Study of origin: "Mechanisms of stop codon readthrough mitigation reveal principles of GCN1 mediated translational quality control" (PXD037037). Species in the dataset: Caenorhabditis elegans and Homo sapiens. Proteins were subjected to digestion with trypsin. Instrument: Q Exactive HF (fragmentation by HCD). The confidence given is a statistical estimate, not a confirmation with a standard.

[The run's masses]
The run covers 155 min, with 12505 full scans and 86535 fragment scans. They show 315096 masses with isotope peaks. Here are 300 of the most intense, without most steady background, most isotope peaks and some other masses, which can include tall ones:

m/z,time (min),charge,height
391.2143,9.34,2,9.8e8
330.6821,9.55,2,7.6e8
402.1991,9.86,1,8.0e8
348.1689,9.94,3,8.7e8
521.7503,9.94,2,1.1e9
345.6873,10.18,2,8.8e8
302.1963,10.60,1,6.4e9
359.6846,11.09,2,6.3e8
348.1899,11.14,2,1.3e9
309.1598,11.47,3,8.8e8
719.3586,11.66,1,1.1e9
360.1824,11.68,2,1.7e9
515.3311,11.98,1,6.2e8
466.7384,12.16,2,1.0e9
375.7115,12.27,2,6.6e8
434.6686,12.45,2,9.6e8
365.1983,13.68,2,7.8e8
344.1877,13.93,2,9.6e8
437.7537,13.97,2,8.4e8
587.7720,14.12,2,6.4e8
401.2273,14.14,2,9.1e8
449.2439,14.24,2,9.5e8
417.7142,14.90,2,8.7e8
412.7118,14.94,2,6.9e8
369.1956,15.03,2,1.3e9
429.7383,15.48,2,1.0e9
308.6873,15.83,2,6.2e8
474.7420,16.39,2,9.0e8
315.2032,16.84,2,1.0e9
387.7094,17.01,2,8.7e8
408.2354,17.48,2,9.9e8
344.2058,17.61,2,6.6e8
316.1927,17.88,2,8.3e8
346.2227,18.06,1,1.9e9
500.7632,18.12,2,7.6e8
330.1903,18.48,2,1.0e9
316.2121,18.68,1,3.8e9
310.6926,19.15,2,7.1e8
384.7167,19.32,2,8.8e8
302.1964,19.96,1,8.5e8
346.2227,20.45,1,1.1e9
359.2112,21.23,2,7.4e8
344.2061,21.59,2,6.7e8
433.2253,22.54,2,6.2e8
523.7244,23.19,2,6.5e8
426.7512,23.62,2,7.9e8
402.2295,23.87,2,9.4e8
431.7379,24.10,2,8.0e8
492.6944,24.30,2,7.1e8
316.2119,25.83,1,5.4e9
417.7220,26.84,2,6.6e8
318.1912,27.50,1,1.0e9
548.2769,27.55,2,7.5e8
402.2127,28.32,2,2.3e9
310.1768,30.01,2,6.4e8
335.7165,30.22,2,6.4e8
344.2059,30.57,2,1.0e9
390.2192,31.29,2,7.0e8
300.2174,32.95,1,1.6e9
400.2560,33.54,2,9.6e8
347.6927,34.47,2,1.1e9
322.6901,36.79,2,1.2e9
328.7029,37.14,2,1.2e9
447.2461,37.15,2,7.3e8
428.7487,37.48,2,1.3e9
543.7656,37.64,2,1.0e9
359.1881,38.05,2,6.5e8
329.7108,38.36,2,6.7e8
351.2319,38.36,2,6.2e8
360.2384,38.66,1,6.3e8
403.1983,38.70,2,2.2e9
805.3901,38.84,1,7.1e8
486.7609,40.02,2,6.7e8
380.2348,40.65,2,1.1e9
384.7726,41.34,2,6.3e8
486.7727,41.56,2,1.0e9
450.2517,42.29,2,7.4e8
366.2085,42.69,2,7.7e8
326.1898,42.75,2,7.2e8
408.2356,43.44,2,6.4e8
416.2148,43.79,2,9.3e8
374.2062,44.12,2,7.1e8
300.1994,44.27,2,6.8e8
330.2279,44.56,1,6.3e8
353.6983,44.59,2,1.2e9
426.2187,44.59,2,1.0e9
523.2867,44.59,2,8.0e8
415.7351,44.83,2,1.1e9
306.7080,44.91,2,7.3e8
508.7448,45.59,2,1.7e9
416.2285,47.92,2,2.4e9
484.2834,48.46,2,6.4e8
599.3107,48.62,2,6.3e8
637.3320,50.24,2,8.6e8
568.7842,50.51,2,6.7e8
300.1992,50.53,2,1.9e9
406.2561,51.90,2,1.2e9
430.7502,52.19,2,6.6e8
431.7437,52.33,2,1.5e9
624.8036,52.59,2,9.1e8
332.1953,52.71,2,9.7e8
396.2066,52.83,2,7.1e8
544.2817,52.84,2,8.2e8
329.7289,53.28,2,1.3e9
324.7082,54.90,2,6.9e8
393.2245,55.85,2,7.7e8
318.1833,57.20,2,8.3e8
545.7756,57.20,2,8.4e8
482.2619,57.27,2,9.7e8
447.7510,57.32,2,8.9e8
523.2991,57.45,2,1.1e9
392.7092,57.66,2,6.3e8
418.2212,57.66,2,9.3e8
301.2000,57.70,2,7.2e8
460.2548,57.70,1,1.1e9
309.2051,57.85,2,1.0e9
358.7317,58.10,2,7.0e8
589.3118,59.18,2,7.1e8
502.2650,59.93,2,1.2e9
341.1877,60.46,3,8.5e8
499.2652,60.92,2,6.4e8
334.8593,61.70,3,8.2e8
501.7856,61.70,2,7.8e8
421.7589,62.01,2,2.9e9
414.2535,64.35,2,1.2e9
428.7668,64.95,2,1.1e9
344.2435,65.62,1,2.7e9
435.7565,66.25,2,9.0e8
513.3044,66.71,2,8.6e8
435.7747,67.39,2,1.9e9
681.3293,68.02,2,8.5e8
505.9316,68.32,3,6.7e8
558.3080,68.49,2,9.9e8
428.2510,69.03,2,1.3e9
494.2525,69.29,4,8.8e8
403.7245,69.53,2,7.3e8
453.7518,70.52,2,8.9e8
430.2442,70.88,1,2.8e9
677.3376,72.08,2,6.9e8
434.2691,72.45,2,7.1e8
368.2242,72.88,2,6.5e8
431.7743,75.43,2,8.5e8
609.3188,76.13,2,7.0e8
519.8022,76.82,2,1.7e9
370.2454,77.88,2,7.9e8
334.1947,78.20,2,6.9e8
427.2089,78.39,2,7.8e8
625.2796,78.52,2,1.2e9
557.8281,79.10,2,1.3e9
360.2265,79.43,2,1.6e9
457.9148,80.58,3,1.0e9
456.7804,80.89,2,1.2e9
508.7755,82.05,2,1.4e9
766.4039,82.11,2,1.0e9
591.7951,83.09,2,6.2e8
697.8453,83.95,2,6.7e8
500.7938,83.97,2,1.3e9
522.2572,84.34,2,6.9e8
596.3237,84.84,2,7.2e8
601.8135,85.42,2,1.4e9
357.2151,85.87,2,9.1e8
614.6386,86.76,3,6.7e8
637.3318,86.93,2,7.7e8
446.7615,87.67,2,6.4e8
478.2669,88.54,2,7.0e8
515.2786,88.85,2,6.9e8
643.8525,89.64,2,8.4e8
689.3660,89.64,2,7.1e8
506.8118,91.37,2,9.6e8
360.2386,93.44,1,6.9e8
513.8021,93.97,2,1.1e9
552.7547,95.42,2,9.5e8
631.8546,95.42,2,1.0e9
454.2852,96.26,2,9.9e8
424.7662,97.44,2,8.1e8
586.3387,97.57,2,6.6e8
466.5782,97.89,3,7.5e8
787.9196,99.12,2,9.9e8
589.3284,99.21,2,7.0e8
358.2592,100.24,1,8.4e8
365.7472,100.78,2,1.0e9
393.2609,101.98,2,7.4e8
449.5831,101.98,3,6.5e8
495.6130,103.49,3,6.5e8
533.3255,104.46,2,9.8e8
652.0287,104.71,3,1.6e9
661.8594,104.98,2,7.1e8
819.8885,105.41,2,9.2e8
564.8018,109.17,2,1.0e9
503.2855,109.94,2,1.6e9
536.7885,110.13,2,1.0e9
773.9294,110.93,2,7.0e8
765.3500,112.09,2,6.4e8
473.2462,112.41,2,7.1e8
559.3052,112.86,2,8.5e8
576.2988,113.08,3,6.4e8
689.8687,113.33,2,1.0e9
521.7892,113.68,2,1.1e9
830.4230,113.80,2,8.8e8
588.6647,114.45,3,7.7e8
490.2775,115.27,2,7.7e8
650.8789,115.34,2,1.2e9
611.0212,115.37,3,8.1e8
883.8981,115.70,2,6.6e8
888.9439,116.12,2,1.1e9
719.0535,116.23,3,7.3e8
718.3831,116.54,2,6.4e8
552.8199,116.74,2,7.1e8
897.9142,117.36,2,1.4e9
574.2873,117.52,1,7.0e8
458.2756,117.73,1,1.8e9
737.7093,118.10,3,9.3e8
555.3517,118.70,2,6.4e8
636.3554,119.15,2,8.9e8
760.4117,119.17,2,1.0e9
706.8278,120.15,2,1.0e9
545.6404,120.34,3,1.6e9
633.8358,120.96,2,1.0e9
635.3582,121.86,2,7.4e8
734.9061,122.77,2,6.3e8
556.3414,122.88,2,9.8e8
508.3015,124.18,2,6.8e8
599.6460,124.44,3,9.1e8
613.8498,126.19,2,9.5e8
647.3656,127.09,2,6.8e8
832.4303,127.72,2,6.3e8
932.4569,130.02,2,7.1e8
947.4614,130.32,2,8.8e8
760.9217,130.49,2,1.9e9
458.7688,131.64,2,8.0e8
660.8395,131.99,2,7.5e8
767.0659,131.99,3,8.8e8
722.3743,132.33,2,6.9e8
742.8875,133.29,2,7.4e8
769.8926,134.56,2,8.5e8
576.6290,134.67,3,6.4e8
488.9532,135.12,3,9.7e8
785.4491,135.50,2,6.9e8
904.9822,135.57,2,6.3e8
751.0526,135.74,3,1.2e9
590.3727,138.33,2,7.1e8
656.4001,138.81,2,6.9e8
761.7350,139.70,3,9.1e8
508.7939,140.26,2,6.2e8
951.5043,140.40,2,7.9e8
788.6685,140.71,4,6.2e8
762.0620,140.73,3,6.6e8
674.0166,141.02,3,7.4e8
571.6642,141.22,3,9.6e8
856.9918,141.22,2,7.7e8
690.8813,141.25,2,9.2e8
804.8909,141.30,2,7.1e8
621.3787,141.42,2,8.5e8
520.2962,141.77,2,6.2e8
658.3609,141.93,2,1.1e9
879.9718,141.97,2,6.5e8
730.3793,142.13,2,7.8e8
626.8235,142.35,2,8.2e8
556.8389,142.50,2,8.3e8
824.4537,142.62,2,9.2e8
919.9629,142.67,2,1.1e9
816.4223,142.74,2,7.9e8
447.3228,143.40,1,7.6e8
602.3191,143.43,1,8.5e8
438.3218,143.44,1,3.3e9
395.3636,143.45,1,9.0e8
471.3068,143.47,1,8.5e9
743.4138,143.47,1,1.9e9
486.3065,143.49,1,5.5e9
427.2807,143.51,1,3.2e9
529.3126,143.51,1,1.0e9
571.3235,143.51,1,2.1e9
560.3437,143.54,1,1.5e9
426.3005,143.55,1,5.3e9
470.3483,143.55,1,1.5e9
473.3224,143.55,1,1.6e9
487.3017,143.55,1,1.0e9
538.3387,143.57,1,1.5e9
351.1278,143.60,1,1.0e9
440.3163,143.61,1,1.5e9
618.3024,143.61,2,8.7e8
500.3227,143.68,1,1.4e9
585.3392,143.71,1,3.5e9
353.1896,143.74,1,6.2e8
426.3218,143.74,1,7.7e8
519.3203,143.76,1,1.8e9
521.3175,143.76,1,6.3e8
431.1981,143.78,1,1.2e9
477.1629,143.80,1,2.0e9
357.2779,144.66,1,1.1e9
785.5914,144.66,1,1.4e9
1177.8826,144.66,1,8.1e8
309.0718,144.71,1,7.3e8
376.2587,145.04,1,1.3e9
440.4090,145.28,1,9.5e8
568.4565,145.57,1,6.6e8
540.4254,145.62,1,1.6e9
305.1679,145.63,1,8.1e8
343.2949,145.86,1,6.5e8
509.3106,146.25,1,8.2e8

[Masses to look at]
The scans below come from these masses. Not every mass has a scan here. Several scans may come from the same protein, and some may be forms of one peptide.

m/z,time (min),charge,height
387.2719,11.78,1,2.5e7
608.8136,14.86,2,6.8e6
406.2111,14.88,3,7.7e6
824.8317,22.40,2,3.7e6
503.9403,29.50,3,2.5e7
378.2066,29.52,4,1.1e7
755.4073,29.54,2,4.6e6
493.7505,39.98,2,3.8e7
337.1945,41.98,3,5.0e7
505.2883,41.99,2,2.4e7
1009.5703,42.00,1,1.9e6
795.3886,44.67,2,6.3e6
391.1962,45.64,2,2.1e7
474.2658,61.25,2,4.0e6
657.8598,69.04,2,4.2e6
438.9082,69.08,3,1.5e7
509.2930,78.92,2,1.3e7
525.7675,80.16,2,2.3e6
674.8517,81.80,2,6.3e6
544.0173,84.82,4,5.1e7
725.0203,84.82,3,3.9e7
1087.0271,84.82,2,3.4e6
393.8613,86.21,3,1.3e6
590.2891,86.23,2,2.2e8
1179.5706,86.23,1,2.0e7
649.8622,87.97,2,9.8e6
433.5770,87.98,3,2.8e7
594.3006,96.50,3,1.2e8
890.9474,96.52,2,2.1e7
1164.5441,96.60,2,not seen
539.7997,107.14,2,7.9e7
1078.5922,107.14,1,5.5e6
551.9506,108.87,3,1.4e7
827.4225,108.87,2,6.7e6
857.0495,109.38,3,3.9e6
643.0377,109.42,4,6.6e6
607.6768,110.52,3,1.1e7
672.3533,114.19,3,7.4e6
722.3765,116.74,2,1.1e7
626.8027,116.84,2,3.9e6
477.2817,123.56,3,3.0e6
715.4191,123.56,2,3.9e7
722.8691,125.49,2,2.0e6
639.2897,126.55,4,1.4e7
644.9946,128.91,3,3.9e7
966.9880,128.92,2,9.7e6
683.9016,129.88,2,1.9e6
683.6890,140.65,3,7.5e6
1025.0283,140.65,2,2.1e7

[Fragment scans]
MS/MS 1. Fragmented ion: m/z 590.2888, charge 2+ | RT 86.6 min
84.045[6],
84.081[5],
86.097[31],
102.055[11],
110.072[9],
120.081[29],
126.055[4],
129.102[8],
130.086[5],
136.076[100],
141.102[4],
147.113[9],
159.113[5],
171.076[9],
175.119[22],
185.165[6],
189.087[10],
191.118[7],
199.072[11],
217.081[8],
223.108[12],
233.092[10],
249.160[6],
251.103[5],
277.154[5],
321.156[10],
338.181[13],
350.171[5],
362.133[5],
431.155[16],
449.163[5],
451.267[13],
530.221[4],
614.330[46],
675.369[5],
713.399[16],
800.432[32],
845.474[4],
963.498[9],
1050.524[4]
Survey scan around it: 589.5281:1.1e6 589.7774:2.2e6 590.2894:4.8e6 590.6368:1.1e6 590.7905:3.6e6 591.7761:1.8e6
Best hit: ESYSVYIYR
Posterior probability: 99%
Other candidates: none close
What each peak is: {"84.045": "imm E-H2O", "86.097": "imm L/I", "102.055": "a1", "136.076": "imm Y", "175.119": "y1", "189.087": "a2", "199.072": "b2-H2O", "217.081": "b2", "223.108": "int. SY-CO", "233.092": "int. SY-H2O", "249.160": "int. YI-CO", "251.103": "int. SY", "277.154": "int. YI", "321.156": "y2-NH3", "338.181": "y2", "350.171": "int. YSV", "362.133": "b3-H2O", "449.163": "b4-H2O", "451.267": "y3", "614.330": "y4", "713.399": "y5", "800.432": "y6", "963.498": "y7", "1050.524": "y8"}

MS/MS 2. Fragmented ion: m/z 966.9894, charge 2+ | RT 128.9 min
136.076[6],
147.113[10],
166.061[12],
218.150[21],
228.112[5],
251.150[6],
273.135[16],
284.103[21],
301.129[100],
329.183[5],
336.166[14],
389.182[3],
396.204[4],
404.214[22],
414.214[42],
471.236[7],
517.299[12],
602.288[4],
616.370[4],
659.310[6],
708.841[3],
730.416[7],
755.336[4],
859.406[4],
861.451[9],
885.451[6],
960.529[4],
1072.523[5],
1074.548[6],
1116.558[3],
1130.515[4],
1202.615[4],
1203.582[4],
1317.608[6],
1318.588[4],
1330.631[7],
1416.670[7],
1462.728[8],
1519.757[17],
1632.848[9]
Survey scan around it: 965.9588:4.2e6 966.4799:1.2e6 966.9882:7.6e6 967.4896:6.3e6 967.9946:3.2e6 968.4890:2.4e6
Best hit: YHLGPYQNVMNVIGEAK
Posterior probability: 99%
Other candidates: none close
What each peak is: {"136.076": "imm Y", "147.113": "y1", "218.150": "y2", "251.150": "int. HL", "273.135": "a2", "301.129": "b2", "329.183": "y3-H2O", "389.182": "int. PYQ", "396.204": "b3-H2O", "404.214": "y4", "414.214": "b3", "471.236": "b4", "517.299": "y5", "602.288": "b10 2+", "616.370": "y6", "659.310": "b11 2+", "708.841": "b12 2+", "730.416": "y7", "859.406": "b7", "861.451": "y8", "885.451": "y16 2+", "960.529": "y9", "1072.523": "b9", "1074.548": "y10", "1202.615": "y11", "1203.582": "b10", "1317.608": "b11", "1416.670": "b12", "1462.728": "y13", "1519.757": "y14", "1632.848": "y15"}

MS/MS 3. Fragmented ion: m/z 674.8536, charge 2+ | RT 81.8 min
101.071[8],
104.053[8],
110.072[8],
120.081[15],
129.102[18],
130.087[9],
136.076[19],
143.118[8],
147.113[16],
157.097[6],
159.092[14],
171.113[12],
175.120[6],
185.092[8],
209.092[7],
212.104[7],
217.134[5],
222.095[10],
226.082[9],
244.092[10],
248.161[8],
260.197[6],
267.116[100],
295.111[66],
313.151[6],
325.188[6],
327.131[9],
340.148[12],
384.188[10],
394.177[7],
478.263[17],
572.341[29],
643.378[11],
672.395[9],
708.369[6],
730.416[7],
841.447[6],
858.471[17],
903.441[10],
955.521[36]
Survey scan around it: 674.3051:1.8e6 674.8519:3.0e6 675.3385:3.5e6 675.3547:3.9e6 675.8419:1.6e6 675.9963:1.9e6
Best hit: VAEDVYPVEVTK
Posterior probability: 90%
Other candidates: none close
What each peak is: {"129.102": "y1-H2O", "130.087": "y1-NH3", "136.076": "imm Y", "143.118": "a2", "147.113": "y1", "171.113": "b2", "248.161": "y2", "672.395": "y6"}

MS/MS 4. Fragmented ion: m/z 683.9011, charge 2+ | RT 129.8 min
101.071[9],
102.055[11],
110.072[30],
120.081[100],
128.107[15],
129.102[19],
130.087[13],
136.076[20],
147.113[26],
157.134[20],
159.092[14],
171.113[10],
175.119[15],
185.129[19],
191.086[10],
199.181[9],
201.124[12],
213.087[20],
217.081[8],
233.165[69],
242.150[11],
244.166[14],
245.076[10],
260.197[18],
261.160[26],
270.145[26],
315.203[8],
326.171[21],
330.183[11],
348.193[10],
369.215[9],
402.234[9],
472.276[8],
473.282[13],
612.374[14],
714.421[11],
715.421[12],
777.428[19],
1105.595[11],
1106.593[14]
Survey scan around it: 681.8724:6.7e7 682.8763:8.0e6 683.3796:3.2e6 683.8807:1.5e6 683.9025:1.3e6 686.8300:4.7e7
Best hit: ETLALNLPTVAPK
Posterior probability: 90%
Other candidates: none close
What each peak is: {"102.055": "a1", "129.102": "y1-H2O", "130.087": "y1-NH3", "147.113": "y1", "213.087": "b2-H2O", "244.166": "y2", "315.203": "y3", "326.171": "b3-H2O", "612.374": "y6", "1106.593": "b11-NH3"}

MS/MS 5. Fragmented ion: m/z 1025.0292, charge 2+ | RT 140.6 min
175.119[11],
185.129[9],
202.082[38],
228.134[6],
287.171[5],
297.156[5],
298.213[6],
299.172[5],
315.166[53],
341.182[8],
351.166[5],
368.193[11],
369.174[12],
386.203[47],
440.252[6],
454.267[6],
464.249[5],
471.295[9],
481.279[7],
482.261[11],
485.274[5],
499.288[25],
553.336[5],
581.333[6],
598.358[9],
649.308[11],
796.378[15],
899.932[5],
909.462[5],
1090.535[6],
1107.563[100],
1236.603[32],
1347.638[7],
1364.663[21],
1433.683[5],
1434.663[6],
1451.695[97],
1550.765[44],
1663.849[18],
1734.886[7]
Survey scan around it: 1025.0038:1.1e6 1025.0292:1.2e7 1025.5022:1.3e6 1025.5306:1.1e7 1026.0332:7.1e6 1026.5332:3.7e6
Best hit: SNLALVSQEPTLFNC(+57.02)SIR
Posterior probability: 99%
Other candidates: none close
What each peak is: {"175.119": "y1", "185.129": "int. LA", "202.082": "b2", "228.134": "int. NL", "287.171": "a3", "297.156": "b3-H2O", "298.213": "int. LAL", "299.172": "int. NLA", "315.166": "b3", "368.193": "b4-H2O", "369.174": "b4-NH3", "386.203": "b4", "471.295": "a5", "481.279": "b5-H2O", "482.261": "b5-NH3", "499.288": "b5", "581.333": "b6-NH3", "598.358": "b6", "649.308": "y5", "796.378": "y6", "909.462": "y7", "1090.535": "y9-NH3", "1107.563": "y9", "1236.603": "y10", "1347.638": "y11-NH3", "1364.663": "y11", "1433.683": "y12-H2O", "1434.663": "y12-NH3", "1451.695": "y12", "1550.765": "y13", "1663.849": "y14", "1734.886": "y15"}

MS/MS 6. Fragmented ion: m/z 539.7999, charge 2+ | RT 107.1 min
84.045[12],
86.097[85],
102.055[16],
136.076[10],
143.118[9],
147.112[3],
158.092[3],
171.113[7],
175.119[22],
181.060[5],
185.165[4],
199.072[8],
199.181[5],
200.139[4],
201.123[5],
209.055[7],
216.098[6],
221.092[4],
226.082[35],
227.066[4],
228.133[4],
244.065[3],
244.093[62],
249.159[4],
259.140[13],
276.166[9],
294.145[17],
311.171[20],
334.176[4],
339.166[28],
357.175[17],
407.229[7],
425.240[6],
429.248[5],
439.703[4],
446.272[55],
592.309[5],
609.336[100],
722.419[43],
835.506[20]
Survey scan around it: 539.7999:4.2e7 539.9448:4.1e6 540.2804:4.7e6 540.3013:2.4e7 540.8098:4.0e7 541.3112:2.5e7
Best hit: ENLLYGLTR
Posterior probability: 99%
Other candidates: none close
What each peak is: {"84.045": "imm E-H2O", "86.097": "imm L/I", "102.055": "a1", "136.076": "imm Y", "143.118": "int. GL-CO", "158.092": "y1-NH3", "171.113": "int. GL", "175.119": "y1", "200.139": "int. NL-CO", "216.098": "a2", "221.092": "int. YG", "226.082": "b2-H2O", "227.066": "b2-NH3", "228.133": "int. NL", "244.093": "b2", "259.140": "y2-NH3", "276.166": "y2", "334.176": "int. LYG", "339.166": "b3-H2O", "357.175": "b3", "429.248": "y4-NH3", "446.272": "y4", "592.309": "y5-NH3", "609.336": "y5", "722.419": "y6", "835.506": "y7"}

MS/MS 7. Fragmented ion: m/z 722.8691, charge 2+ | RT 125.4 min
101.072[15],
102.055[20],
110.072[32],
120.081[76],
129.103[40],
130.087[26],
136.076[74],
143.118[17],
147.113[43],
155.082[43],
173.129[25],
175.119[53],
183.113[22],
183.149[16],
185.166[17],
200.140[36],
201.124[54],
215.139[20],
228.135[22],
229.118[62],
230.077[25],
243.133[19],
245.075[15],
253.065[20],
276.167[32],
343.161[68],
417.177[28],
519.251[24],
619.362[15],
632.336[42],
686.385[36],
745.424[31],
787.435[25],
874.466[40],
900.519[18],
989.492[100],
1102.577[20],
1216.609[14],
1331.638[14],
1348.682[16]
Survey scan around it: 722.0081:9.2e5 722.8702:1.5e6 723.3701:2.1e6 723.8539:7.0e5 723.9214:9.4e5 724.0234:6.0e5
Best hit: IN(+0.98)NIDEILNETR
Posterior probability: 98%
Other candidates: none close
What each peak is: {"102.055": "imm E", "175.119": "y1", "200.140": "int. NI-CO", "201.124": "a2", "215.139": "int. EI-CO", "228.135": "int. NI", "229.118": "b2", "230.077": "int. N(+0.98)N", "243.133": "int. EI", "245.075": "int. DE", "276.167": "y2", "343.161": "b3", "519.251": "y4", "632.336": "y5", "745.424": "y6", "874.466": "y7", "989.492": "y8", "1102.577": "y9", "1216.609": "y10", "1331.638": "y11"}

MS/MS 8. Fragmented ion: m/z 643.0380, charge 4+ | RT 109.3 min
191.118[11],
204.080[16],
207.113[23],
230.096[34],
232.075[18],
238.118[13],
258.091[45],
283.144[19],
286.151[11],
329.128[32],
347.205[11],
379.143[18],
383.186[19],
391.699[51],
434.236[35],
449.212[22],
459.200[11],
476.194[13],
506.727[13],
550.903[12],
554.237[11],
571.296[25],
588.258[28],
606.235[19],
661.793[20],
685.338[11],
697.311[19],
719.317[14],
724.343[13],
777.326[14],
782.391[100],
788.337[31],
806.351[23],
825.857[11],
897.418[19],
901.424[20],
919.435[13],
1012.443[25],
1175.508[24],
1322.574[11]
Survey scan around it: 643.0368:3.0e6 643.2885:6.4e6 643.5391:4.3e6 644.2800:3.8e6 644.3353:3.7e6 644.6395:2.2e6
Best hit: SFSHM(+15.99)LSLPC(+57.02)AFYDDPNHSATR
Posterior probability: 99%
Other candidates: none close
What each peak is: {"204.080": "int. C(+57.02)A-CO", "207.113": "a2", "230.096": "int. PC(+57.02)-CO", "232.075": "int. C(+57.02)A", "258.091": "int. PC(+57.02)", "286.151": "y5 2+", "329.128": "int. PC(+57.02)A", "347.205": "y3", "379.143": "int. C(+57.02)AF", "383.186": "y7-NH3 2+", "391.699": "y7 2+", "434.236": "y4", "449.212": "y8 2+", "459.200": "b4", "476.194": "int. PC(+57.02)AF", "506.727": "y9 2+", "550.903": "y14 3+", "571.296": "y5", "588.258": "y10 2+", "606.235": "b5", "661.793": "y11 2+", "685.338": "y6", "697.311": "y12 2+", "719.317": "b6", "777.326": "y13 2+", "782.391": "y7", "788.337": "b7-H2O", "806.351": "b7", "825.857": "y14 2+", "897.418": "y8", "901.424": "b8-H2O", "919.435": "b8", "1012.443": "y9", "1175.508": "y10", "1322.574": "y11"}

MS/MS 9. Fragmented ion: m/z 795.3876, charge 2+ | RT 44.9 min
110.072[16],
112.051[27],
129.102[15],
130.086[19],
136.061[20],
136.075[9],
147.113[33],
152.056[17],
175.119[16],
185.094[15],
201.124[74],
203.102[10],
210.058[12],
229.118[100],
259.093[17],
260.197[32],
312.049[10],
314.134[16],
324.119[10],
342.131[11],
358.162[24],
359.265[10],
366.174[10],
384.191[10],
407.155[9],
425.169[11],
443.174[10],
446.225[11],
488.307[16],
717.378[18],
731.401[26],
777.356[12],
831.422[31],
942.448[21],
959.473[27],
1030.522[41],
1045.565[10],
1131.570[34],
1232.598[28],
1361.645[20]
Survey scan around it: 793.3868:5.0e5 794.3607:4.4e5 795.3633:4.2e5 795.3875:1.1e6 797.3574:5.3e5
Best hit: VEETTAQNNDEVLK
Posterior probability: 99%
Other candidates: none close
What each peak is: {"129.102": "y1-H2O", "130.086": "y1-NH3", "147.113": "y1", "185.094": "int. TT-H2O", "201.124": "a2", "203.102": "int. TT", "229.118": "b2", "259.093": "int. EE", "260.197": "y2", "358.162": "b3", "359.265": "y3", "488.307": "y4", "717.378": "y6", "831.422": "y7", "942.448": "y8-NH3", "959.473": "y8", "1030.522": "y9", "1131.570": "y10", "1232.598": "y11", "1361.645": "y12"}

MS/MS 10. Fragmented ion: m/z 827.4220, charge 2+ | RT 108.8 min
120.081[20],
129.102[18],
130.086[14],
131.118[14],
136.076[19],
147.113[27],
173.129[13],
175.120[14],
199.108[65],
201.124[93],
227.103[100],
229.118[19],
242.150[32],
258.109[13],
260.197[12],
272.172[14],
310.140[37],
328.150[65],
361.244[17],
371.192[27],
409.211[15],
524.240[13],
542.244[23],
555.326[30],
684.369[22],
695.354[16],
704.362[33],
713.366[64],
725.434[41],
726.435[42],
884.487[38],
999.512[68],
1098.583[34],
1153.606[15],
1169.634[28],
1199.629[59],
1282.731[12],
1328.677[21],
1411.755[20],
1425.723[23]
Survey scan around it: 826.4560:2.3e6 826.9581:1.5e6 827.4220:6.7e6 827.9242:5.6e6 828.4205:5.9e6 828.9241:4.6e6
Best hit: DLPETVDSLEGHTLK
Posterior probability: 99%
Other candidates: none close
What each peak is: {"129.102": "y1-H2O", "130.086": "y1-NH3", "147.113": "y1", "199.108": "int. PE-CO", "201.124": "a2", "227.103": "int. PE", "229.118": "b2", "260.197": "y2", "310.140": "int. PET-H2O", "328.150": "int. PET", "361.244": "y3", "542.244": "int. PETVD", "555.326": "y5", "684.369": "y6", "704.362": "y13-H2O 2+", "713.366": "y13 2+", "884.487": "y8", "999.512": "y9", "1098.583": "y10", "1199.629": "y11", "1328.677": "y12", "1425.723": "y13"}

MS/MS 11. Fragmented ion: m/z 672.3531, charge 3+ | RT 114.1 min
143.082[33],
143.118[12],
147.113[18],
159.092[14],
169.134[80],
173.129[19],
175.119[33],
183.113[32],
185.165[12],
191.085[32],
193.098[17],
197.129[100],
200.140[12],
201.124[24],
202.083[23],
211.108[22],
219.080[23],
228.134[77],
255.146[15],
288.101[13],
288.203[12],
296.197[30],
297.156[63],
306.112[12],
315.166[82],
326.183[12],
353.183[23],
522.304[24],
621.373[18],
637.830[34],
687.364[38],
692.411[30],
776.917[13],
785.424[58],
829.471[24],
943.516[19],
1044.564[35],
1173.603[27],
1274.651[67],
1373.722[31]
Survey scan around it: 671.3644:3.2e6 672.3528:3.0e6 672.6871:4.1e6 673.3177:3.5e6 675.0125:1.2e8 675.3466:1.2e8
Best hit: INSMPVVTETNHAVAYLR
Posterior probability: 99%
Other candidates: none close
What each peak is: {"169.134": "int. PV-CO", "173.129": "int. VT-CO", "175.119": "y1", "183.113": "int. VT-H2O", "191.085": "int. SM-CO", "197.129": "int. PV", "200.140": "a2", "201.124": "int. VT", "202.083": "int. NS", "211.108": "b2-NH3", "219.080": "int. SM", "228.134": "b2", "288.203": "y2", "296.197": "int. PVV", "297.156": "b3-H2O", "315.166": "b3", "522.304": "y4", "621.373": "y5", "637.830": "y11 2+", "687.364": "y12 2+", "692.411": "y6", "776.917": "y14-NH3 2+", "785.424": "y14 2+", "829.471": "y7", "943.516": "y8", "1044.564": "y9", "1173.603": "y10", "1274.651": "y11", "1373.722": "y12"}

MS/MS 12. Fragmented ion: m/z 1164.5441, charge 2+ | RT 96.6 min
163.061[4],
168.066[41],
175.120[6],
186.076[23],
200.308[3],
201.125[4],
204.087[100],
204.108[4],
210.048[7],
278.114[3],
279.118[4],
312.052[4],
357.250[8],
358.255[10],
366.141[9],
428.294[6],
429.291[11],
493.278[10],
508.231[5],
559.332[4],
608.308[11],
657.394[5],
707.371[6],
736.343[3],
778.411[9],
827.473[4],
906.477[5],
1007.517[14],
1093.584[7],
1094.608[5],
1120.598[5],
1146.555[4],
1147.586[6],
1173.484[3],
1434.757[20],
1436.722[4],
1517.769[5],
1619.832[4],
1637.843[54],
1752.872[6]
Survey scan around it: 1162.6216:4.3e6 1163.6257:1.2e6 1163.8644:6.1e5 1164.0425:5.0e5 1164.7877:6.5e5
Best hit: ISN(+892.32)ITQAVDFAQK selected as M+1
Posterior probability: 90%
Other candidates: none close
What each peak is: {"168.066": "oxonium HexNAc-2H2O", "186.076": "oxonium HexNAc-H2O", "201.125": "b2", "204.087": "oxonium HexNAc", "366.141": "oxonium HexHexNAc", "493.278": "y4", "608.308": "y5", "707.371": "y6", "778.411": "y7", "827.473": "b8", "906.477": "y8", "1007.517": "y9", "1120.598": "y10", "1434.757": "Y0", "1637.843": "Y1"}

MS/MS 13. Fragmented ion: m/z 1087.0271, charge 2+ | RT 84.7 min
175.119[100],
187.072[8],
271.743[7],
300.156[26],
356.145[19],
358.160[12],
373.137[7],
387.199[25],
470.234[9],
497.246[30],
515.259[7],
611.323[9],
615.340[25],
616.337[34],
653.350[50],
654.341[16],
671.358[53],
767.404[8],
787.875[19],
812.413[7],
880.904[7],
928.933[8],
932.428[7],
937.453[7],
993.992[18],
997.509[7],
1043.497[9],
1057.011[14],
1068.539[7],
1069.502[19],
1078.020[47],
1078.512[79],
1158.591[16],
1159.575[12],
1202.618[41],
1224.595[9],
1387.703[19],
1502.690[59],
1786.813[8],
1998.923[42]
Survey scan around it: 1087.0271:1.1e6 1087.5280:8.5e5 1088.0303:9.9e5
Best hit: GEIIGENVQFHYDQRPDR
Posterior probability: 99%
Other candidates: none close
What each peak is: {"175.119": "y1", "187.072": "b2", "300.156": "b3", "387.199": "y3", "497.246": "int. DQRP", "653.350": "y5-H2O", "671.358": "y5", "787.875": "y12 2+", "812.413": "b8", "880.904": "y14 2+", "928.933": "y15-NH3 2+", "932.428": "y7-NH3", "937.453": "y15 2+", "993.992": "y16 2+", "1078.020": "prec-H2O 2+", "1078.512": "prec-NH3 2+", "1224.595": "b11", "1502.690": "b13", "1998.923": "b17"}

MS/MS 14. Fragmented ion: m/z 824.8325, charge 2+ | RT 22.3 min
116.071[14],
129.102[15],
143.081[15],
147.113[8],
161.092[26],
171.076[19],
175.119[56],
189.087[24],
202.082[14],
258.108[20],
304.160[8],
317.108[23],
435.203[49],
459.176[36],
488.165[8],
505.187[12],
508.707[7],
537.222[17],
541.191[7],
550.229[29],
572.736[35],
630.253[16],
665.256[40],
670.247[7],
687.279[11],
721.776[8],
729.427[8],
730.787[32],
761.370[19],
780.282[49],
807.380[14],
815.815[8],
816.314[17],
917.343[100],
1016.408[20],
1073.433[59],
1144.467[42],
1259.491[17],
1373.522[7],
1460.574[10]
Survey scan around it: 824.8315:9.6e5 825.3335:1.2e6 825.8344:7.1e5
Best hit: STSNDAGVHDDDMER
Posterior probability: 99%
Other candidates: none close
What each peak is: {"161.092": "a2", "171.076": "b2-H2O", "175.119": "y1", "189.087": "b2", "202.082": "int. SN", "258.108": "b3-H2O", "304.160": "y2", "317.108": "int. SND", "435.203": "y3", "459.176": "y7 2+", "488.165": "b5-NH3", "505.187": "b5", "508.707": "y8 2+", "537.222": "y9 2+", "550.229": "y4", "572.736": "y10 2+", "630.253": "y11 2+", "665.256": "y5", "687.279": "y12 2+", "721.776": "y13-H2O 2+", "730.787": "y13 2+", "780.282": "y6", "815.815": "prec-H2O 2+", "816.314": "prec-NH3 2+", "917.343": "y7", "1016.408": "y8", "1073.433": "y9", "1144.467": "y10", "1259.491": "y11", "1373.522": "y12", "1460.574": "y13"}

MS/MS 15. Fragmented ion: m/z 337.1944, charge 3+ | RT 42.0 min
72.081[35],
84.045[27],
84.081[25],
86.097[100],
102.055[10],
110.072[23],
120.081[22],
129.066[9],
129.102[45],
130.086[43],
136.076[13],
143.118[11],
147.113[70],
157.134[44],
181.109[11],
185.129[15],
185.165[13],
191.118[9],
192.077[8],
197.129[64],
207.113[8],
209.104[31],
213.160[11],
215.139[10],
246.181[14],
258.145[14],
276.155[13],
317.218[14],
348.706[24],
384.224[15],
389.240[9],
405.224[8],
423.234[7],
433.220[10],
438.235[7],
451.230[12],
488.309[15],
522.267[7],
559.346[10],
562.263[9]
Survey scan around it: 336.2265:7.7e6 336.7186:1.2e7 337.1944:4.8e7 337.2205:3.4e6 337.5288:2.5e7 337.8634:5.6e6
Best hit: ELAHEIAVK
Posterior probability: 99%
Other candidates: none close
What each peak is: {"72.081": "imm V", "84.045": "imm E-H2O", "84.081": "imm K-NH3", "86.097": "imm L/I", "102.055": "a1", "110.072": "imm H", "129.102": "y1-H2O", "130.086": "y1-NH3", "147.113": "y1", "157.134": "int. LA-CO", "181.109": "int. AH-CO", "185.129": "int. LA", "209.104": "int. AH", "215.139": "a2", "246.181": "y2", "317.218": "y3", "348.706": "y6 2+", "384.224": "y7 2+", "423.234": "b8-H2O 2+", "433.220": "b4-H2O", "451.230": "b4", "559.346": "y5", "562.263": "b5-H2O"}

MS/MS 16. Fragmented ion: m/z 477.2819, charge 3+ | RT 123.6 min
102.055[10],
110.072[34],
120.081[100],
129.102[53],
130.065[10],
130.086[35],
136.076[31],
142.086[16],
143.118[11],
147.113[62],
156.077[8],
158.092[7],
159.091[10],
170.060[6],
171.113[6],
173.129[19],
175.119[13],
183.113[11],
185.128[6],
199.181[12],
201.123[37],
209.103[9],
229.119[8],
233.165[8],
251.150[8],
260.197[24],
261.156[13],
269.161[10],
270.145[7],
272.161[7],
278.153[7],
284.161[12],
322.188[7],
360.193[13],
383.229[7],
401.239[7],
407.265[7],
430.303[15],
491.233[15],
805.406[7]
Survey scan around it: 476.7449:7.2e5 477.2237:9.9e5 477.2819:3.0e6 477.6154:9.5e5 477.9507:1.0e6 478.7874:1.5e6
Best hit: LSTVVNADSIAVLK
Posterior probability: 90%
Other candidates: none close
What each peak is: {"129.102": "y1-H2O", "130.086": "y1-NH3", "147.113": "y1", "173.129": "a2", "183.113": "b2-H2O", "201.123": "b2", "260.197": "y2", "272.161": "int. SIA", "284.161": "b3-H2O", "383.229": "b4-H2O", "401.239": "b4", "430.303": "y4"}

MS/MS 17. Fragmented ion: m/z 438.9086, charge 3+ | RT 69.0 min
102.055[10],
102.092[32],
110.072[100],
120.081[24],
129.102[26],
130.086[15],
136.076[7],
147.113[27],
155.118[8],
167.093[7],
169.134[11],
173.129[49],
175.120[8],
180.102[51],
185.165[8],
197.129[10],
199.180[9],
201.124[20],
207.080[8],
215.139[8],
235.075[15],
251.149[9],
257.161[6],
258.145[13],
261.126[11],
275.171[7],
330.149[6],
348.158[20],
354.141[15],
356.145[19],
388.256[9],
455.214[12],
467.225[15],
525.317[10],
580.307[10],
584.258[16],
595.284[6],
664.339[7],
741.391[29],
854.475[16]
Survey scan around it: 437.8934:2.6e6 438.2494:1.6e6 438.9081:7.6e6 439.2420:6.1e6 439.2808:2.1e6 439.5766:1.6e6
Best hit: IM(+15.99)SLISEHLQK
Posterior probability: 99%
Other candidates: none close
What each peak is: {"102.055": "imm E", "110.072": "imm H", "129.102": "y1-H2O", "130.086": "y1-NH3", "147.113": "y1", "197.129": "b2-CH4SO", "257.161": "y2-H2O", "258.145": "y2-NH3", "261.126": "b2", "275.171": "y2", "330.149": "b3-H2O", "348.158": "b3", "354.141": "int. SEH", "388.256": "y3", "467.225": "int. ISEH", "525.317": "y4", "741.391": "y6", "854.475": "y7"}

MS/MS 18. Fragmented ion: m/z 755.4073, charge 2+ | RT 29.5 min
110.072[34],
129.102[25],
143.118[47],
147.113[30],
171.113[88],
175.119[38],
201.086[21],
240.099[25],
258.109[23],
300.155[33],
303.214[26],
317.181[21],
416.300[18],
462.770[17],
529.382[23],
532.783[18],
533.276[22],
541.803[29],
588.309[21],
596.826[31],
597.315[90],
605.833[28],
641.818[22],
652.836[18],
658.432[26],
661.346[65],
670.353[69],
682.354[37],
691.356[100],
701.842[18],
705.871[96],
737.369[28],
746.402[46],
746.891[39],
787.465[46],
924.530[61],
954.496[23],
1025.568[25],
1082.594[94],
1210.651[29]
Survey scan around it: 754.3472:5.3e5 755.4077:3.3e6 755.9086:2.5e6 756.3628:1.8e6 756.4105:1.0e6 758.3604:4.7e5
Best hit: VAEQGTHEELLRK
Posterior probability: 99%
Other candidates: none close
What each peak is: {"110.072": "imm H", "129.102": "y1-H2O", "143.118": "a2", "147.113": "y1", "171.113": "b2", "201.086": "int. AE", "240.099": "int. EQ-H2O", "258.109": "int. EQ", "300.155": "b3", "303.214": "y2", "416.300": "y3", "462.770": "y7 2+", "529.382": "y4", "541.803": "y9 2+", "596.826": "y10-H2O 2+", "597.315": "y10-NH3 2+", "605.833": "y10 2+", "658.432": "y5", "661.346": "y11-H2O 2+", "670.353": "y11 2+", "682.354": "b12 2+", "705.871": "y12 2+", "746.402": "prec-H2O 2+", "746.891": "prec-NH3 2+", "787.465": "y6", "924.530": "y7", "1025.568": "y8", "1082.594": "y9", "1210.651": "y10"}

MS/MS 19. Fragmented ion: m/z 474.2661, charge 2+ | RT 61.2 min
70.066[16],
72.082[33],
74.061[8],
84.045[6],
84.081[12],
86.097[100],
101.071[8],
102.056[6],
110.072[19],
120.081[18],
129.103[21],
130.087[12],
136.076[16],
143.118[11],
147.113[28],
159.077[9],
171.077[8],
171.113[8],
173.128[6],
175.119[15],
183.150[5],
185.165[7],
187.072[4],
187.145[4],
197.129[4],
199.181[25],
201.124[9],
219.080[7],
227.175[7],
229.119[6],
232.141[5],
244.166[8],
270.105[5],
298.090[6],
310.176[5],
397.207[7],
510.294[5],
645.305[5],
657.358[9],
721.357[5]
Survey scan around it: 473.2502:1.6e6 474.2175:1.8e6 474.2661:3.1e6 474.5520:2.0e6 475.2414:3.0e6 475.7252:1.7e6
Best hit: LLGIQEM(+15.99)K
Posterior probability: 85%
Other candidates: none close
What each peak is: {"84.045": "imm E-H2O", "84.081": "imm K-NH3", "86.097": "imm L/I", "101.071": "imm Q", "102.056": "imm E", "129.103": "y1-H2O", "130.087": "y1-NH3", "147.113": "y1", "199.181": "a2", "227.175": "b2", "657.358": "y6-CH4SO", "721.357": "y6"}

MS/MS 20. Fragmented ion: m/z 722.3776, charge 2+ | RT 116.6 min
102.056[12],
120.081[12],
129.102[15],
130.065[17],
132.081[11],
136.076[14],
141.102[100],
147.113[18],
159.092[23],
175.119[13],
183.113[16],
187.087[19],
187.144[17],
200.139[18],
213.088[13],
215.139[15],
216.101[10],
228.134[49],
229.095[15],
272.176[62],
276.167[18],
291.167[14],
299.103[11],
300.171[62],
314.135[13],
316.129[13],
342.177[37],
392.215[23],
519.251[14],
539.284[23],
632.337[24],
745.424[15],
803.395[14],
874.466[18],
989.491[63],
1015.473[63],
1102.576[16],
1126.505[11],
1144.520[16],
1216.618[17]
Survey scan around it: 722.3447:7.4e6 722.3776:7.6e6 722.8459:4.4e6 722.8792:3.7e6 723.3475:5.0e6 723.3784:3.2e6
Compared with scan 7, this peptide measures about 0.98 Da lighter. Recurring here: scan 7's y2, y4, y5, y6, y7, y8, y9 and y10. Shifted by that mass: scan 7's b2 to 228.134, b3 to 342.177.
Best hit: INNIDEILNETR
Posterior probability: 99%
Other candidates: none close
What each peak is: {"102.056": "imm E", "175.119": "y1", "200.139": "a2", "228.134": "b2", "276.167": "y2", "342.177": "b3", "519.251": "y4", "632.337": "y5", "745.424": "y6", "874.466": "y7", "989.491": "y8", "1102.576": "y9", "1216.618": "y10"}

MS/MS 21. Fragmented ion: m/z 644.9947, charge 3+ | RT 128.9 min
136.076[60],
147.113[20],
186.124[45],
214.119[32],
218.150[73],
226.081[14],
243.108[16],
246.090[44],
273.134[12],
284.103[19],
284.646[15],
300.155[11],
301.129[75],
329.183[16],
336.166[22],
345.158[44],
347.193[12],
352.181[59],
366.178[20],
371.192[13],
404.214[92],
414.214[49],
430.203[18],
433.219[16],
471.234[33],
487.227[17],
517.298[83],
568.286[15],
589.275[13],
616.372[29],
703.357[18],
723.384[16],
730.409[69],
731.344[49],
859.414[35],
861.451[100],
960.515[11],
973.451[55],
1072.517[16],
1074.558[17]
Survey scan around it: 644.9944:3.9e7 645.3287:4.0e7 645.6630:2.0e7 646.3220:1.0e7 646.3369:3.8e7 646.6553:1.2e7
The same neutral mass as scan 2, in a different charge state and at about the same time. Shared peaks include scan 2's y2, y4, y5, y6, y7, y8, y9 and y10.
Best hit: YHLGPYQNVMNVIGEAK
Posterior probability: 99%
Other candidates: none close
What each peak is: {"136.076": "imm Y", "147.113": "y1", "186.124": "int. NV-CO", "214.119": "int. NV", "218.150": "y2", "243.108": "int. QN", "246.090": "int. MN", "273.134": "a2", "284.646": "b5 2+", "300.155": "int. IGE", "301.129": "b2", "329.183": "y3-H2O", "345.158": "int. NVM", "347.193": "y3", "366.178": "b6 2+", "371.192": "int. IGEA", "404.214": "y4", "414.214": "b3", "430.203": "b7 2+", "471.234": "b4", "487.227": "b8 2+", "517.298": "y5", "568.286": "b5", "616.372": "y6", "703.357": "a6", "730.409": "y7", "731.344": "b6", "859.414": "b7", "861.451": "y8", "960.515": "y9", "973.451": "b8", "1072.517": "b9", "1074.558": "y10"}

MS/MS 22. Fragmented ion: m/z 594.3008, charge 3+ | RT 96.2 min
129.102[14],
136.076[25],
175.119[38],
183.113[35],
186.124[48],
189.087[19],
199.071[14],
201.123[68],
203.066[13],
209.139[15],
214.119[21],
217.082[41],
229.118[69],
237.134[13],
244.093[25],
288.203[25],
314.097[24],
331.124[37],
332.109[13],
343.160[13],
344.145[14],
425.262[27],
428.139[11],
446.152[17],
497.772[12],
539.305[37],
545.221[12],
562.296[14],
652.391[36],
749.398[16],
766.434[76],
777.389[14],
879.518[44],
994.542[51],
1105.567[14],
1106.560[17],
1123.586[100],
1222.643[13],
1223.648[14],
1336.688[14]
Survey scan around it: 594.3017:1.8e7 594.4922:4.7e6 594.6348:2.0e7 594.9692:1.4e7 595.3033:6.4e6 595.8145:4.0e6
Best hit: IDSENVEDINLNHLR
Posterior probability: 99%
Other candidates: none close
What each peak is: {"175.119": "y1", "186.124": "int. NV-CO", "189.087": "int. SE-CO", "199.071": "int. SE-H2O", "201.123": "a2", "203.066": "int. DS", "214.119": "int. NV", "217.082": "int. SE", "229.118": "b2", "244.093": "int. EN", "288.203": "y2", "314.097": "int. DSE-H2O", "331.124": "int. SEN", "332.109": "int. DSE", "343.160": "int. ENV", "344.145": "int. VED", "425.262": "y3", "446.152": "int. DSEN", "497.772": "y8 2+", "539.305": "y4", "562.296": "y9 2+", "652.391": "y5", "749.398": "y6-NH3", "766.434": "y6", "879.518": "y7", "994.542": "y8", "1105.567": "y9-H2O", "1106.560": "y9-NH3", "1123.586": "y9", "1222.643": "y10", "1223.648": "y10 13C", "1336.688": "y11"}

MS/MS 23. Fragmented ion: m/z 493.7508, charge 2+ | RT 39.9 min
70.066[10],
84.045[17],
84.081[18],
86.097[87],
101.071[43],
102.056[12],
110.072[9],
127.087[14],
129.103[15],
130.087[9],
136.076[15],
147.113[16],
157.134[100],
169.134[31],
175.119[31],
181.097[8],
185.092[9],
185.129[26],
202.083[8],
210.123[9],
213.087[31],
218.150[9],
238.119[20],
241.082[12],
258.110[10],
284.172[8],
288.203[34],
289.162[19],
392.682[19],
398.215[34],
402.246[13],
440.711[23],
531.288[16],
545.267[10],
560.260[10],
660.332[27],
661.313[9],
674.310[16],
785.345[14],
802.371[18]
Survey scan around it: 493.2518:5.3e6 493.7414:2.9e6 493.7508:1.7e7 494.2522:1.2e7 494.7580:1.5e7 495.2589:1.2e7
Best hit: not identified

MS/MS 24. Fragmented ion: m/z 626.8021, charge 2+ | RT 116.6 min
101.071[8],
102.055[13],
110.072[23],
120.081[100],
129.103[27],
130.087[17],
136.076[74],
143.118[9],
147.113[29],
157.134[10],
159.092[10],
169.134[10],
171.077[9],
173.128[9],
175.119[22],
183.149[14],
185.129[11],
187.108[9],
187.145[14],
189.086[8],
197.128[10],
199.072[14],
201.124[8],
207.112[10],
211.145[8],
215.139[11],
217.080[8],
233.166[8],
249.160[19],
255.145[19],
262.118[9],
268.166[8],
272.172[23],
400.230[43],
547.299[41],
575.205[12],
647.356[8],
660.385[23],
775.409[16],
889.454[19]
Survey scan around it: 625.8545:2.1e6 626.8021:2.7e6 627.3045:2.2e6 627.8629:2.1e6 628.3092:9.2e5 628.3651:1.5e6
Best hit: ESFNDLFGAPR
Posterior probability: 99%
Other candidates: none close
What each peak is: {"102.055": "a1", "120.081": "imm F", "175.119": "y1", "189.086": "a2", "199.072": "b2-H2O", "217.080": "b2", "255.145": "y2-NH3", "262.118": "int. FN", "272.172": "y2", "400.230": "y4", "547.299": "y5", "575.205": "b5-H2O", "660.385": "y6", "775.409": "y7", "889.454": "y8"}

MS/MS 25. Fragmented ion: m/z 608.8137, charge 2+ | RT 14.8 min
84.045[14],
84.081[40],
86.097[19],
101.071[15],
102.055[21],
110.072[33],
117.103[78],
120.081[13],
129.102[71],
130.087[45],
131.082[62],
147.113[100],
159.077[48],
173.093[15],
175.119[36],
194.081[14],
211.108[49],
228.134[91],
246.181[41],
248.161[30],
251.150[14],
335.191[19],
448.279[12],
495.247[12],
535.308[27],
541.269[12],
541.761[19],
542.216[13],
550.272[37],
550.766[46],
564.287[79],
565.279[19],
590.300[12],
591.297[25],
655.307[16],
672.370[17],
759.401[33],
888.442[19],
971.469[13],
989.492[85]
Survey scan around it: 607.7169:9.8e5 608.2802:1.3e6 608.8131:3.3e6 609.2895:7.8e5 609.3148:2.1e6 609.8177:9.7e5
Best hit: VQTESHSLSTK
Posterior probability: 99%
Other candidates: none close
What each peak is: {"84.045": "imm E-H2O", "84.081": "imm K-NH3", "86.097": "imm L/I", "101.071": "imm Q", "102.055": "imm E", "110.072": "imm H", "129.102": "y1-H2O", "130.087": "y1-NH3", "147.113": "y1", "211.108": "b2-NH3", "228.134": "b2", "248.161": "y2", "335.191": "y3", "448.279": "y4", "495.247": "y9 2+", "535.308": "y5", "550.272": "y10-H2O 2+", "550.766": "y10-NH3 2+", "672.370": "y6", "759.401": "y7", "888.442": "y8", "989.492": "y9"}

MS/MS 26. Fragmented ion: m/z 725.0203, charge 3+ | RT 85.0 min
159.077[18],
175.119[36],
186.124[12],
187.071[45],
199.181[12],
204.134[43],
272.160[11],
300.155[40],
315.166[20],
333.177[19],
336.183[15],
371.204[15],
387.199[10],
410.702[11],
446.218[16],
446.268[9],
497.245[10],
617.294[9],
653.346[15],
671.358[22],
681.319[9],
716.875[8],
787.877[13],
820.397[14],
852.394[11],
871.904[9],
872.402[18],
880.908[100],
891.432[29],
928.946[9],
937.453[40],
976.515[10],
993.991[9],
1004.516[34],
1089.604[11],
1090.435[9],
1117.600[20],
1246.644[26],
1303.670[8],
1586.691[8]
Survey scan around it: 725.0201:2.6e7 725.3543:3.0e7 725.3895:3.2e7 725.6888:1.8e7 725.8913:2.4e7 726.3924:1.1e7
Same neutral mass as scan 13, at another charge and at about the same time. The peaks in common include that scan's b3, y1, y3, y5, y12 2+, y14 2+, y15 2+ and y16 2+.
Best hit: GEIIGENVQFHYDQRPDR
Posterior probability: 99%
Other candidates: none close
What each peak is: {"159.077": "a2", "175.119": "y1", "187.071": "b2", "272.160": "a3", "300.155": "b3", "336.183": "y5 2+", "387.199": "y3", "497.245": "int. DQRP", "617.294": "y9 2+", "653.346": "y5-H2O", "671.358": "y5", "681.319": "y10 2+", "787.877": "y12 2+", "852.394": "y13 2+", "871.904": "y14-H2O 2+", "872.402": "y14-NH3 2+", "880.908": "y14 2+", "937.453": "y15 2+", "993.991": "y16 2+"}
Looks chimeric with: RVDTYANALLEGK/2 at m/z 725.39, with y2 204.134, y3 333.177, b3 371.204, b7 820.397, b8 891.432, b9 1004.516, b10 1117.600, b11 1246.644, b12 1303.670

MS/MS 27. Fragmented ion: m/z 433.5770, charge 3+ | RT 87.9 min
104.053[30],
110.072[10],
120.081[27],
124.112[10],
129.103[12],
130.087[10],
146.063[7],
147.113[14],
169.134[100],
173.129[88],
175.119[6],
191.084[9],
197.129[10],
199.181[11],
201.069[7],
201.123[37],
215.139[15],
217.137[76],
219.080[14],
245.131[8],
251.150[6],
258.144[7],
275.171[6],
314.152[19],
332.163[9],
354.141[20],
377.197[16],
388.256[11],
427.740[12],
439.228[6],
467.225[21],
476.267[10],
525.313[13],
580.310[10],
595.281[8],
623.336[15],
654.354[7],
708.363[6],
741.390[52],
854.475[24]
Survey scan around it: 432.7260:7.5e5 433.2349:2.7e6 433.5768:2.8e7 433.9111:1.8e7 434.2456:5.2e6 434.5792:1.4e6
Relative to scan 17, this peptide measures about 15.99 Da lighter. Recurring here: that scan's y1, y2, y3, y4, y6 and y7. Moved by the same mass: that scan's b2 to 245.131, b3 to 332.163.
Best hit: IMSLISEHLQK
Posterior probability: 99%
Other candidates: none close
What each peak is: {"104.053": "imm M", "110.072": "imm H", "129.103": "y1-H2O", "130.087": "y1-NH3", "147.113": "y1", "217.137": "a2", "245.131": "b2", "258.144": "y2-NH3", "275.171": "y2", "314.152": "b3-H2O", "332.163": "b3", "354.141": "int. SEH", "388.256": "y3", "427.740": "y7 2+", "467.225": "int. ISEH", "525.313": "y4", "654.354": "y5", "741.390": "y6", "854.475": "y7"}

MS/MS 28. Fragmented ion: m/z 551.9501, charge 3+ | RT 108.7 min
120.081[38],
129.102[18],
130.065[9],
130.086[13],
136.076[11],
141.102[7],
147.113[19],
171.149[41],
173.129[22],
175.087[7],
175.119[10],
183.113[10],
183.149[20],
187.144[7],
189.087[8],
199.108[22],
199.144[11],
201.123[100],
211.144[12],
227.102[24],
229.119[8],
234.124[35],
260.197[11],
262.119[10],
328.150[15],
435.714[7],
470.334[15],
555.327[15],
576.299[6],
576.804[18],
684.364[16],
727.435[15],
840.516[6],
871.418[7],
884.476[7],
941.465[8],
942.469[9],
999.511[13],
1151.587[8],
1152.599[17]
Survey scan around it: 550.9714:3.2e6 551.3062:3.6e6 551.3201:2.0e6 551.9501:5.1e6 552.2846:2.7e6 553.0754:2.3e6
Same neutral mass as scan 10, at another charge and at about the same time. Shared peaks include scan 10's b2, y1, y2, y5, y6, y8 and y9.
Best hit: DLPETVDSLEGHTLK
Posterior probability: 99%
Other candidates: none close
What each peak is: {"129.102": "y1-H2O", "130.086": "y1-NH3", "147.113": "y1", "201.123": "a2", "229.119": "b2", "260.197": "y2", "328.150": "int. PET", "555.327": "y5", "684.364": "y6", "884.476": "y8", "999.511": "y9"}

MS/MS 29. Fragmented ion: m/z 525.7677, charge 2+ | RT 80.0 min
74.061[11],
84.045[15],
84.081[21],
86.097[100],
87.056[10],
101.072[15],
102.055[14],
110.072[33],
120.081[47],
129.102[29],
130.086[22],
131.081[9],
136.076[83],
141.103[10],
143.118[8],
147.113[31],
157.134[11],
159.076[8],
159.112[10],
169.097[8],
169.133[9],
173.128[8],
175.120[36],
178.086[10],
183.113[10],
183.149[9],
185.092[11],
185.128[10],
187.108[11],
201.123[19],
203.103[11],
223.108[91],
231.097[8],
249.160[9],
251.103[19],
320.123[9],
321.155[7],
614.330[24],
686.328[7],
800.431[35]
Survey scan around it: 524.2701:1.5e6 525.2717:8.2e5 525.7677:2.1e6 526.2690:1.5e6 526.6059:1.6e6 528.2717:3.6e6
Best hit: SYSVYIYR
Posterior probability: 30%
Other candidates: none close
What each peak is: {"86.097": "imm L/I", "136.076": "imm Y", "159.112": "int. SV-CO", "169.097": "int. SV-H2O", "175.120": "y1", "187.108": "int. SV", "223.108": "a2", "251.103": "b2", "320.123": "b3-H2O", "321.155": "y2-NH3", "614.330": "y4", "800.431": "y6"}

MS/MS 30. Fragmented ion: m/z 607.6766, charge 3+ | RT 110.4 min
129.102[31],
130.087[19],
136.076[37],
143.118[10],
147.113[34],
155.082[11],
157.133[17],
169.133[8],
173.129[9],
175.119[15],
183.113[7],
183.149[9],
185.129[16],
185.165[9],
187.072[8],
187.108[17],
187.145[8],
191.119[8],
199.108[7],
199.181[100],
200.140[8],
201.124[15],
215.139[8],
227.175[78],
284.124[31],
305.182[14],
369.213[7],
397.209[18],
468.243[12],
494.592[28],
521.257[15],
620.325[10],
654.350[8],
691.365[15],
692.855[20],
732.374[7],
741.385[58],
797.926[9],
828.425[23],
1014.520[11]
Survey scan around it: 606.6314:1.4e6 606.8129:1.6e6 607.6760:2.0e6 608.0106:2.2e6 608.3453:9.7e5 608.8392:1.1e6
Best hit: LILPGELAK(+58.01)HAVSEGTK
Posterior probability: 75%
Other candidates: none close
What each peak is: {"129.102": "y1-H2O", "130.087": "y1-NH3", "147.113": "y1", "155.082": "int. PG", "157.133": "int. LA-CO", "185.129": "int. LA", "187.072": "int. GE", "187.108": "int. VS", "199.181": "a2", "227.175": "b2", "284.124": "int. PGE", "305.182": "y3", "397.209": "int. LPGE", "468.243": "int. PGELA", "494.592": "y14 3+", "521.257": "y5", "620.325": "y6", "654.350": "int. PGELAK(+58.01)", "691.365": "y7", "692.855": "y13 2+", "732.374": "y14-H2O 2+", "741.385": "y14 2+", "797.926": "y15 2+", "828.425": "y8", "1014.520": "y9"}

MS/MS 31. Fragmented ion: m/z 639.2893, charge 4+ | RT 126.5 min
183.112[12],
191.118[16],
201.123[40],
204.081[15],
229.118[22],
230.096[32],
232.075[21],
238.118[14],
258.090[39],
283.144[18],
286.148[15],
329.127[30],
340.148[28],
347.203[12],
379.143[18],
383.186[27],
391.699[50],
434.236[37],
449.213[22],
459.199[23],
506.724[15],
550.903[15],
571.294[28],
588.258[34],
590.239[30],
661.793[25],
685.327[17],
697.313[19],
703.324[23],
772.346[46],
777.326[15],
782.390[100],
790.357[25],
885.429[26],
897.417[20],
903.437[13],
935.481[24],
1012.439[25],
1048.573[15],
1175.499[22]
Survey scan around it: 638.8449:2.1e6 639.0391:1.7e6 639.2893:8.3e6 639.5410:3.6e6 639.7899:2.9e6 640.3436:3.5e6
Best hit: SFSHMLSLPC(+57.02)AFYDDPNHSATR selected as M+1
Posterior probability: 99%
Other candidates: none close
What each peak is: {"183.112": "int. LS-H2O", "201.123": "int. LS", "204.081": "int. C(+57.02)A-CO", "229.118": "y6 3+", "230.096": "int. PC(+57.02)-CO", "232.075": "int. C(+57.02)A", "258.090": "int. PC(+57.02)", "286.148": "y5 2+", "329.127": "int. PC(+57.02)A", "347.203": "y3", "379.143": "int. C(+57.02)AF", "383.186": "y7-NH3 2+", "391.699": "y7 2+", "434.236": "y4", "449.213": "y8 2+", "459.199": "b4", "506.724": "y9 2+", "550.903": "y14 3+", "571.294": "y5", "588.258": "y10 2+", "590.239": "b5", "661.793": "y11 2+", "697.313": "y12 2+", "703.324": "b6", "772.346": "b7-H2O", "777.326": "y13 2+", "782.390": "y7", "790.357": "b7", "885.429": "b8-H2O", "897.417": "y8", "903.437": "b8", "1012.439": "y9", "1175.499": "y10"}

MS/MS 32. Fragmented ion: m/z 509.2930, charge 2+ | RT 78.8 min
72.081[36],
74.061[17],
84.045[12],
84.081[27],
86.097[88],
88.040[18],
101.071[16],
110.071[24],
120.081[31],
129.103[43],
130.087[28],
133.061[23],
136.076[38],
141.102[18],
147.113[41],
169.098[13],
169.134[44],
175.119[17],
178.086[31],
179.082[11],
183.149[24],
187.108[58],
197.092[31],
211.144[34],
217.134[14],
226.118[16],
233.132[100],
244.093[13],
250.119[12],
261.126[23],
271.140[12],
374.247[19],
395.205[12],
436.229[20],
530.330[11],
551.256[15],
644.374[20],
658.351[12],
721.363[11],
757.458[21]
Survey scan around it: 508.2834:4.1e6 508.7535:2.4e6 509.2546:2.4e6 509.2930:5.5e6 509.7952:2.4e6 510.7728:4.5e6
Best hit: M(+15.99)ILNGVNLK
Posterior probability: 99%
Other candidates: none close
What each peak is: {"72.081": "imm V", "84.081": "imm K-NH3", "86.097": "imm L/I", "129.103": "y1-H2O", "130.087": "y1-NH3", "147.113": "y1", "233.132": "a2", "261.126": "b2", "271.140": "int. NGV", "530.330": "y5", "644.374": "y6", "757.458": "y7"}

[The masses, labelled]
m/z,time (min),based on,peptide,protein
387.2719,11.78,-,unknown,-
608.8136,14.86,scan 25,VQTESHSLSTK,pals-6
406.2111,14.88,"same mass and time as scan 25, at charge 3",VQTESHSLSTK,pals-6
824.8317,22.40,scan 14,STSNDAGVHDDDMER,pgp-6
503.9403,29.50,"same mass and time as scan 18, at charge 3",VAEQGTHEELLRK,pgp-6
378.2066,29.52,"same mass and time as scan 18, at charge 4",VAEQGTHEELLRK,pgp-6
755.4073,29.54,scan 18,VAEQGTHEELLRK,pgp-6
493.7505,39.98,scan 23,unknown,-
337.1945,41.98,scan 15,ELAHEIAVK,suca-1
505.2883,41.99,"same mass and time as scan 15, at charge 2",ELAHEIAVK,suca-1
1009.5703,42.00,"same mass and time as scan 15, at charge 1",ELAHEIAVK,suca-1
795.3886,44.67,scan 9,VEETTAQNNDEVLK,pals-6
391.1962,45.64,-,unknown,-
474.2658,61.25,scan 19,LLGIQEM(+15.99)K,C18A3.3
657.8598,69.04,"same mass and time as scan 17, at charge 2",IM(+15.99)SLISEHLQK,pgp-6
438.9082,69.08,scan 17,IM(+15.99)SLISEHLQK,pgp-6
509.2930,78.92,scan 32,M(+15.99)ILNGVNLK,pgp-6
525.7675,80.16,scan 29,SYSVYIYR (only a guess),"his-41 (or a close relative), if the peptide is right"
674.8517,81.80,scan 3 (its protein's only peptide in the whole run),VAEDVYPVEVTK,F42H10.6 (rests on one peptide)
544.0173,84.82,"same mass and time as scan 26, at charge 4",GEIIGENVQFHYDQRPDR,pgp-6
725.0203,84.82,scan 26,GEIIGENVQFHYDQRPDR,pgp-6
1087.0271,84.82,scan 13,GEIIGENVQFHYDQRPDR,pgp-6
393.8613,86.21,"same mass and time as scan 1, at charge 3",ESYSVYIYR,his-41 (or a close relative)
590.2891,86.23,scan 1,ESYSVYIYR,his-41 (or a close relative)
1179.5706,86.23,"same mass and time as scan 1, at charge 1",ESYSVYIYR,his-41 (or a close relative)
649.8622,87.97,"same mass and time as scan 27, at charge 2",IMSLISEHLQK,pgp-6
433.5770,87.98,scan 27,IMSLISEHLQK,pgp-6
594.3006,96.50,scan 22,IDSENVEDINLNHLR,pgp-6
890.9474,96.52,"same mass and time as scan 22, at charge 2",IDSENVEDINLNHLR,pgp-6
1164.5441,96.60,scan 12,ISN(+892.32)ITQAVDFAQK selected as M+1,lam-1
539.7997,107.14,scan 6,ENLLYGLTR,pgp-6
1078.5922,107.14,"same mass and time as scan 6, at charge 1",ENLLYGLTR,pgp-6
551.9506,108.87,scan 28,DLPETVDSLEGHTLK,pals-6
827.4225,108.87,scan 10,DLPETVDSLEGHTLK,pals-6
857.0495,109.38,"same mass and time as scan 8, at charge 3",SFSHM(+15.99)LSLPC(+57.02)AFYDDPNHSATR,pgp-6
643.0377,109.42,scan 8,SFSHM(+15.99)LSLPC(+57.02)AFYDDPNHSATR,pgp-6
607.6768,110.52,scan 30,LILPGELAK(+58.01)HAVSEGTK (uncertain),"his-41 (or a close relative), if the peptide is right"
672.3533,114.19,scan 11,INSMPVVTETNHAVAYLR,pals-6
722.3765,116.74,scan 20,INNIDEILNETR,lam-1
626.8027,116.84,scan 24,ESFNDLFGAPR,C18A3.3
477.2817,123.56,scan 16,LSTVVNADSIAVLK,pgp-6
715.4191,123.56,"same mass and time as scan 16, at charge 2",LSTVVNADSIAVLK,pgp-6
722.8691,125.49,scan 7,IN(+0.98)NIDEILNETR,lam-1
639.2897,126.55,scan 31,SFSHMLSLPC(+57.02)AFYDDPNHSATR selected as M+1,pgp-6
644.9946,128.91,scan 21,YHLGPYQNVMNVIGEAK,GyrI-like small molecule binding domain-containing protein (Q7JPE4)
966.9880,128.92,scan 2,YHLGPYQNVMNVIGEAK,GyrI-like small molecule binding domain-containing protein (Q7JPE4)
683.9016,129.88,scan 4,ETLALNLPTVAPK,pals-6
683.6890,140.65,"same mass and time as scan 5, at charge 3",SNLALVSQEPTLFNC(+57.02)SIR,pgp-6
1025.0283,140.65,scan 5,SNLALVSQEPTLFNC(+57.02)SIR,pgp-6

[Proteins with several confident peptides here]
- Scans 4, 9, 10, 11, 25 and 28: 5 peptides of Protein containing ALS2cr12 (ALS2CR12) signature (pals-6, O45258). These scans cover residues 174-187, 250-264, 356-384 and 388-400 of its 409 residues.
- Scans 5, 6, 8, 13, 14, 16, 17, 18, 22, 26, 27, 31 and 32: 10 peptides of p-GlycoProtein related (pgp-6, G1K0X0). These scans cover residues 646-660, 768-789, 892-902, 1008-1034, 1071-1112, 1208-1221 and 1225-1237 of its 1257 residues.
- Scans 7, 12 and 20: 2 peptides of Laminin subunit beta-1 (lam-1, O44565). These scans cover residues 1286-1298 and 1561-1572 of its 1790 residues.
- Scans 19 and 24: 2 peptides of Probable rRNA-processing protein EBP2 homolog (C18A3.3, Q09958). These scans cover residues 179-186 and 309-319 of its 340 residues.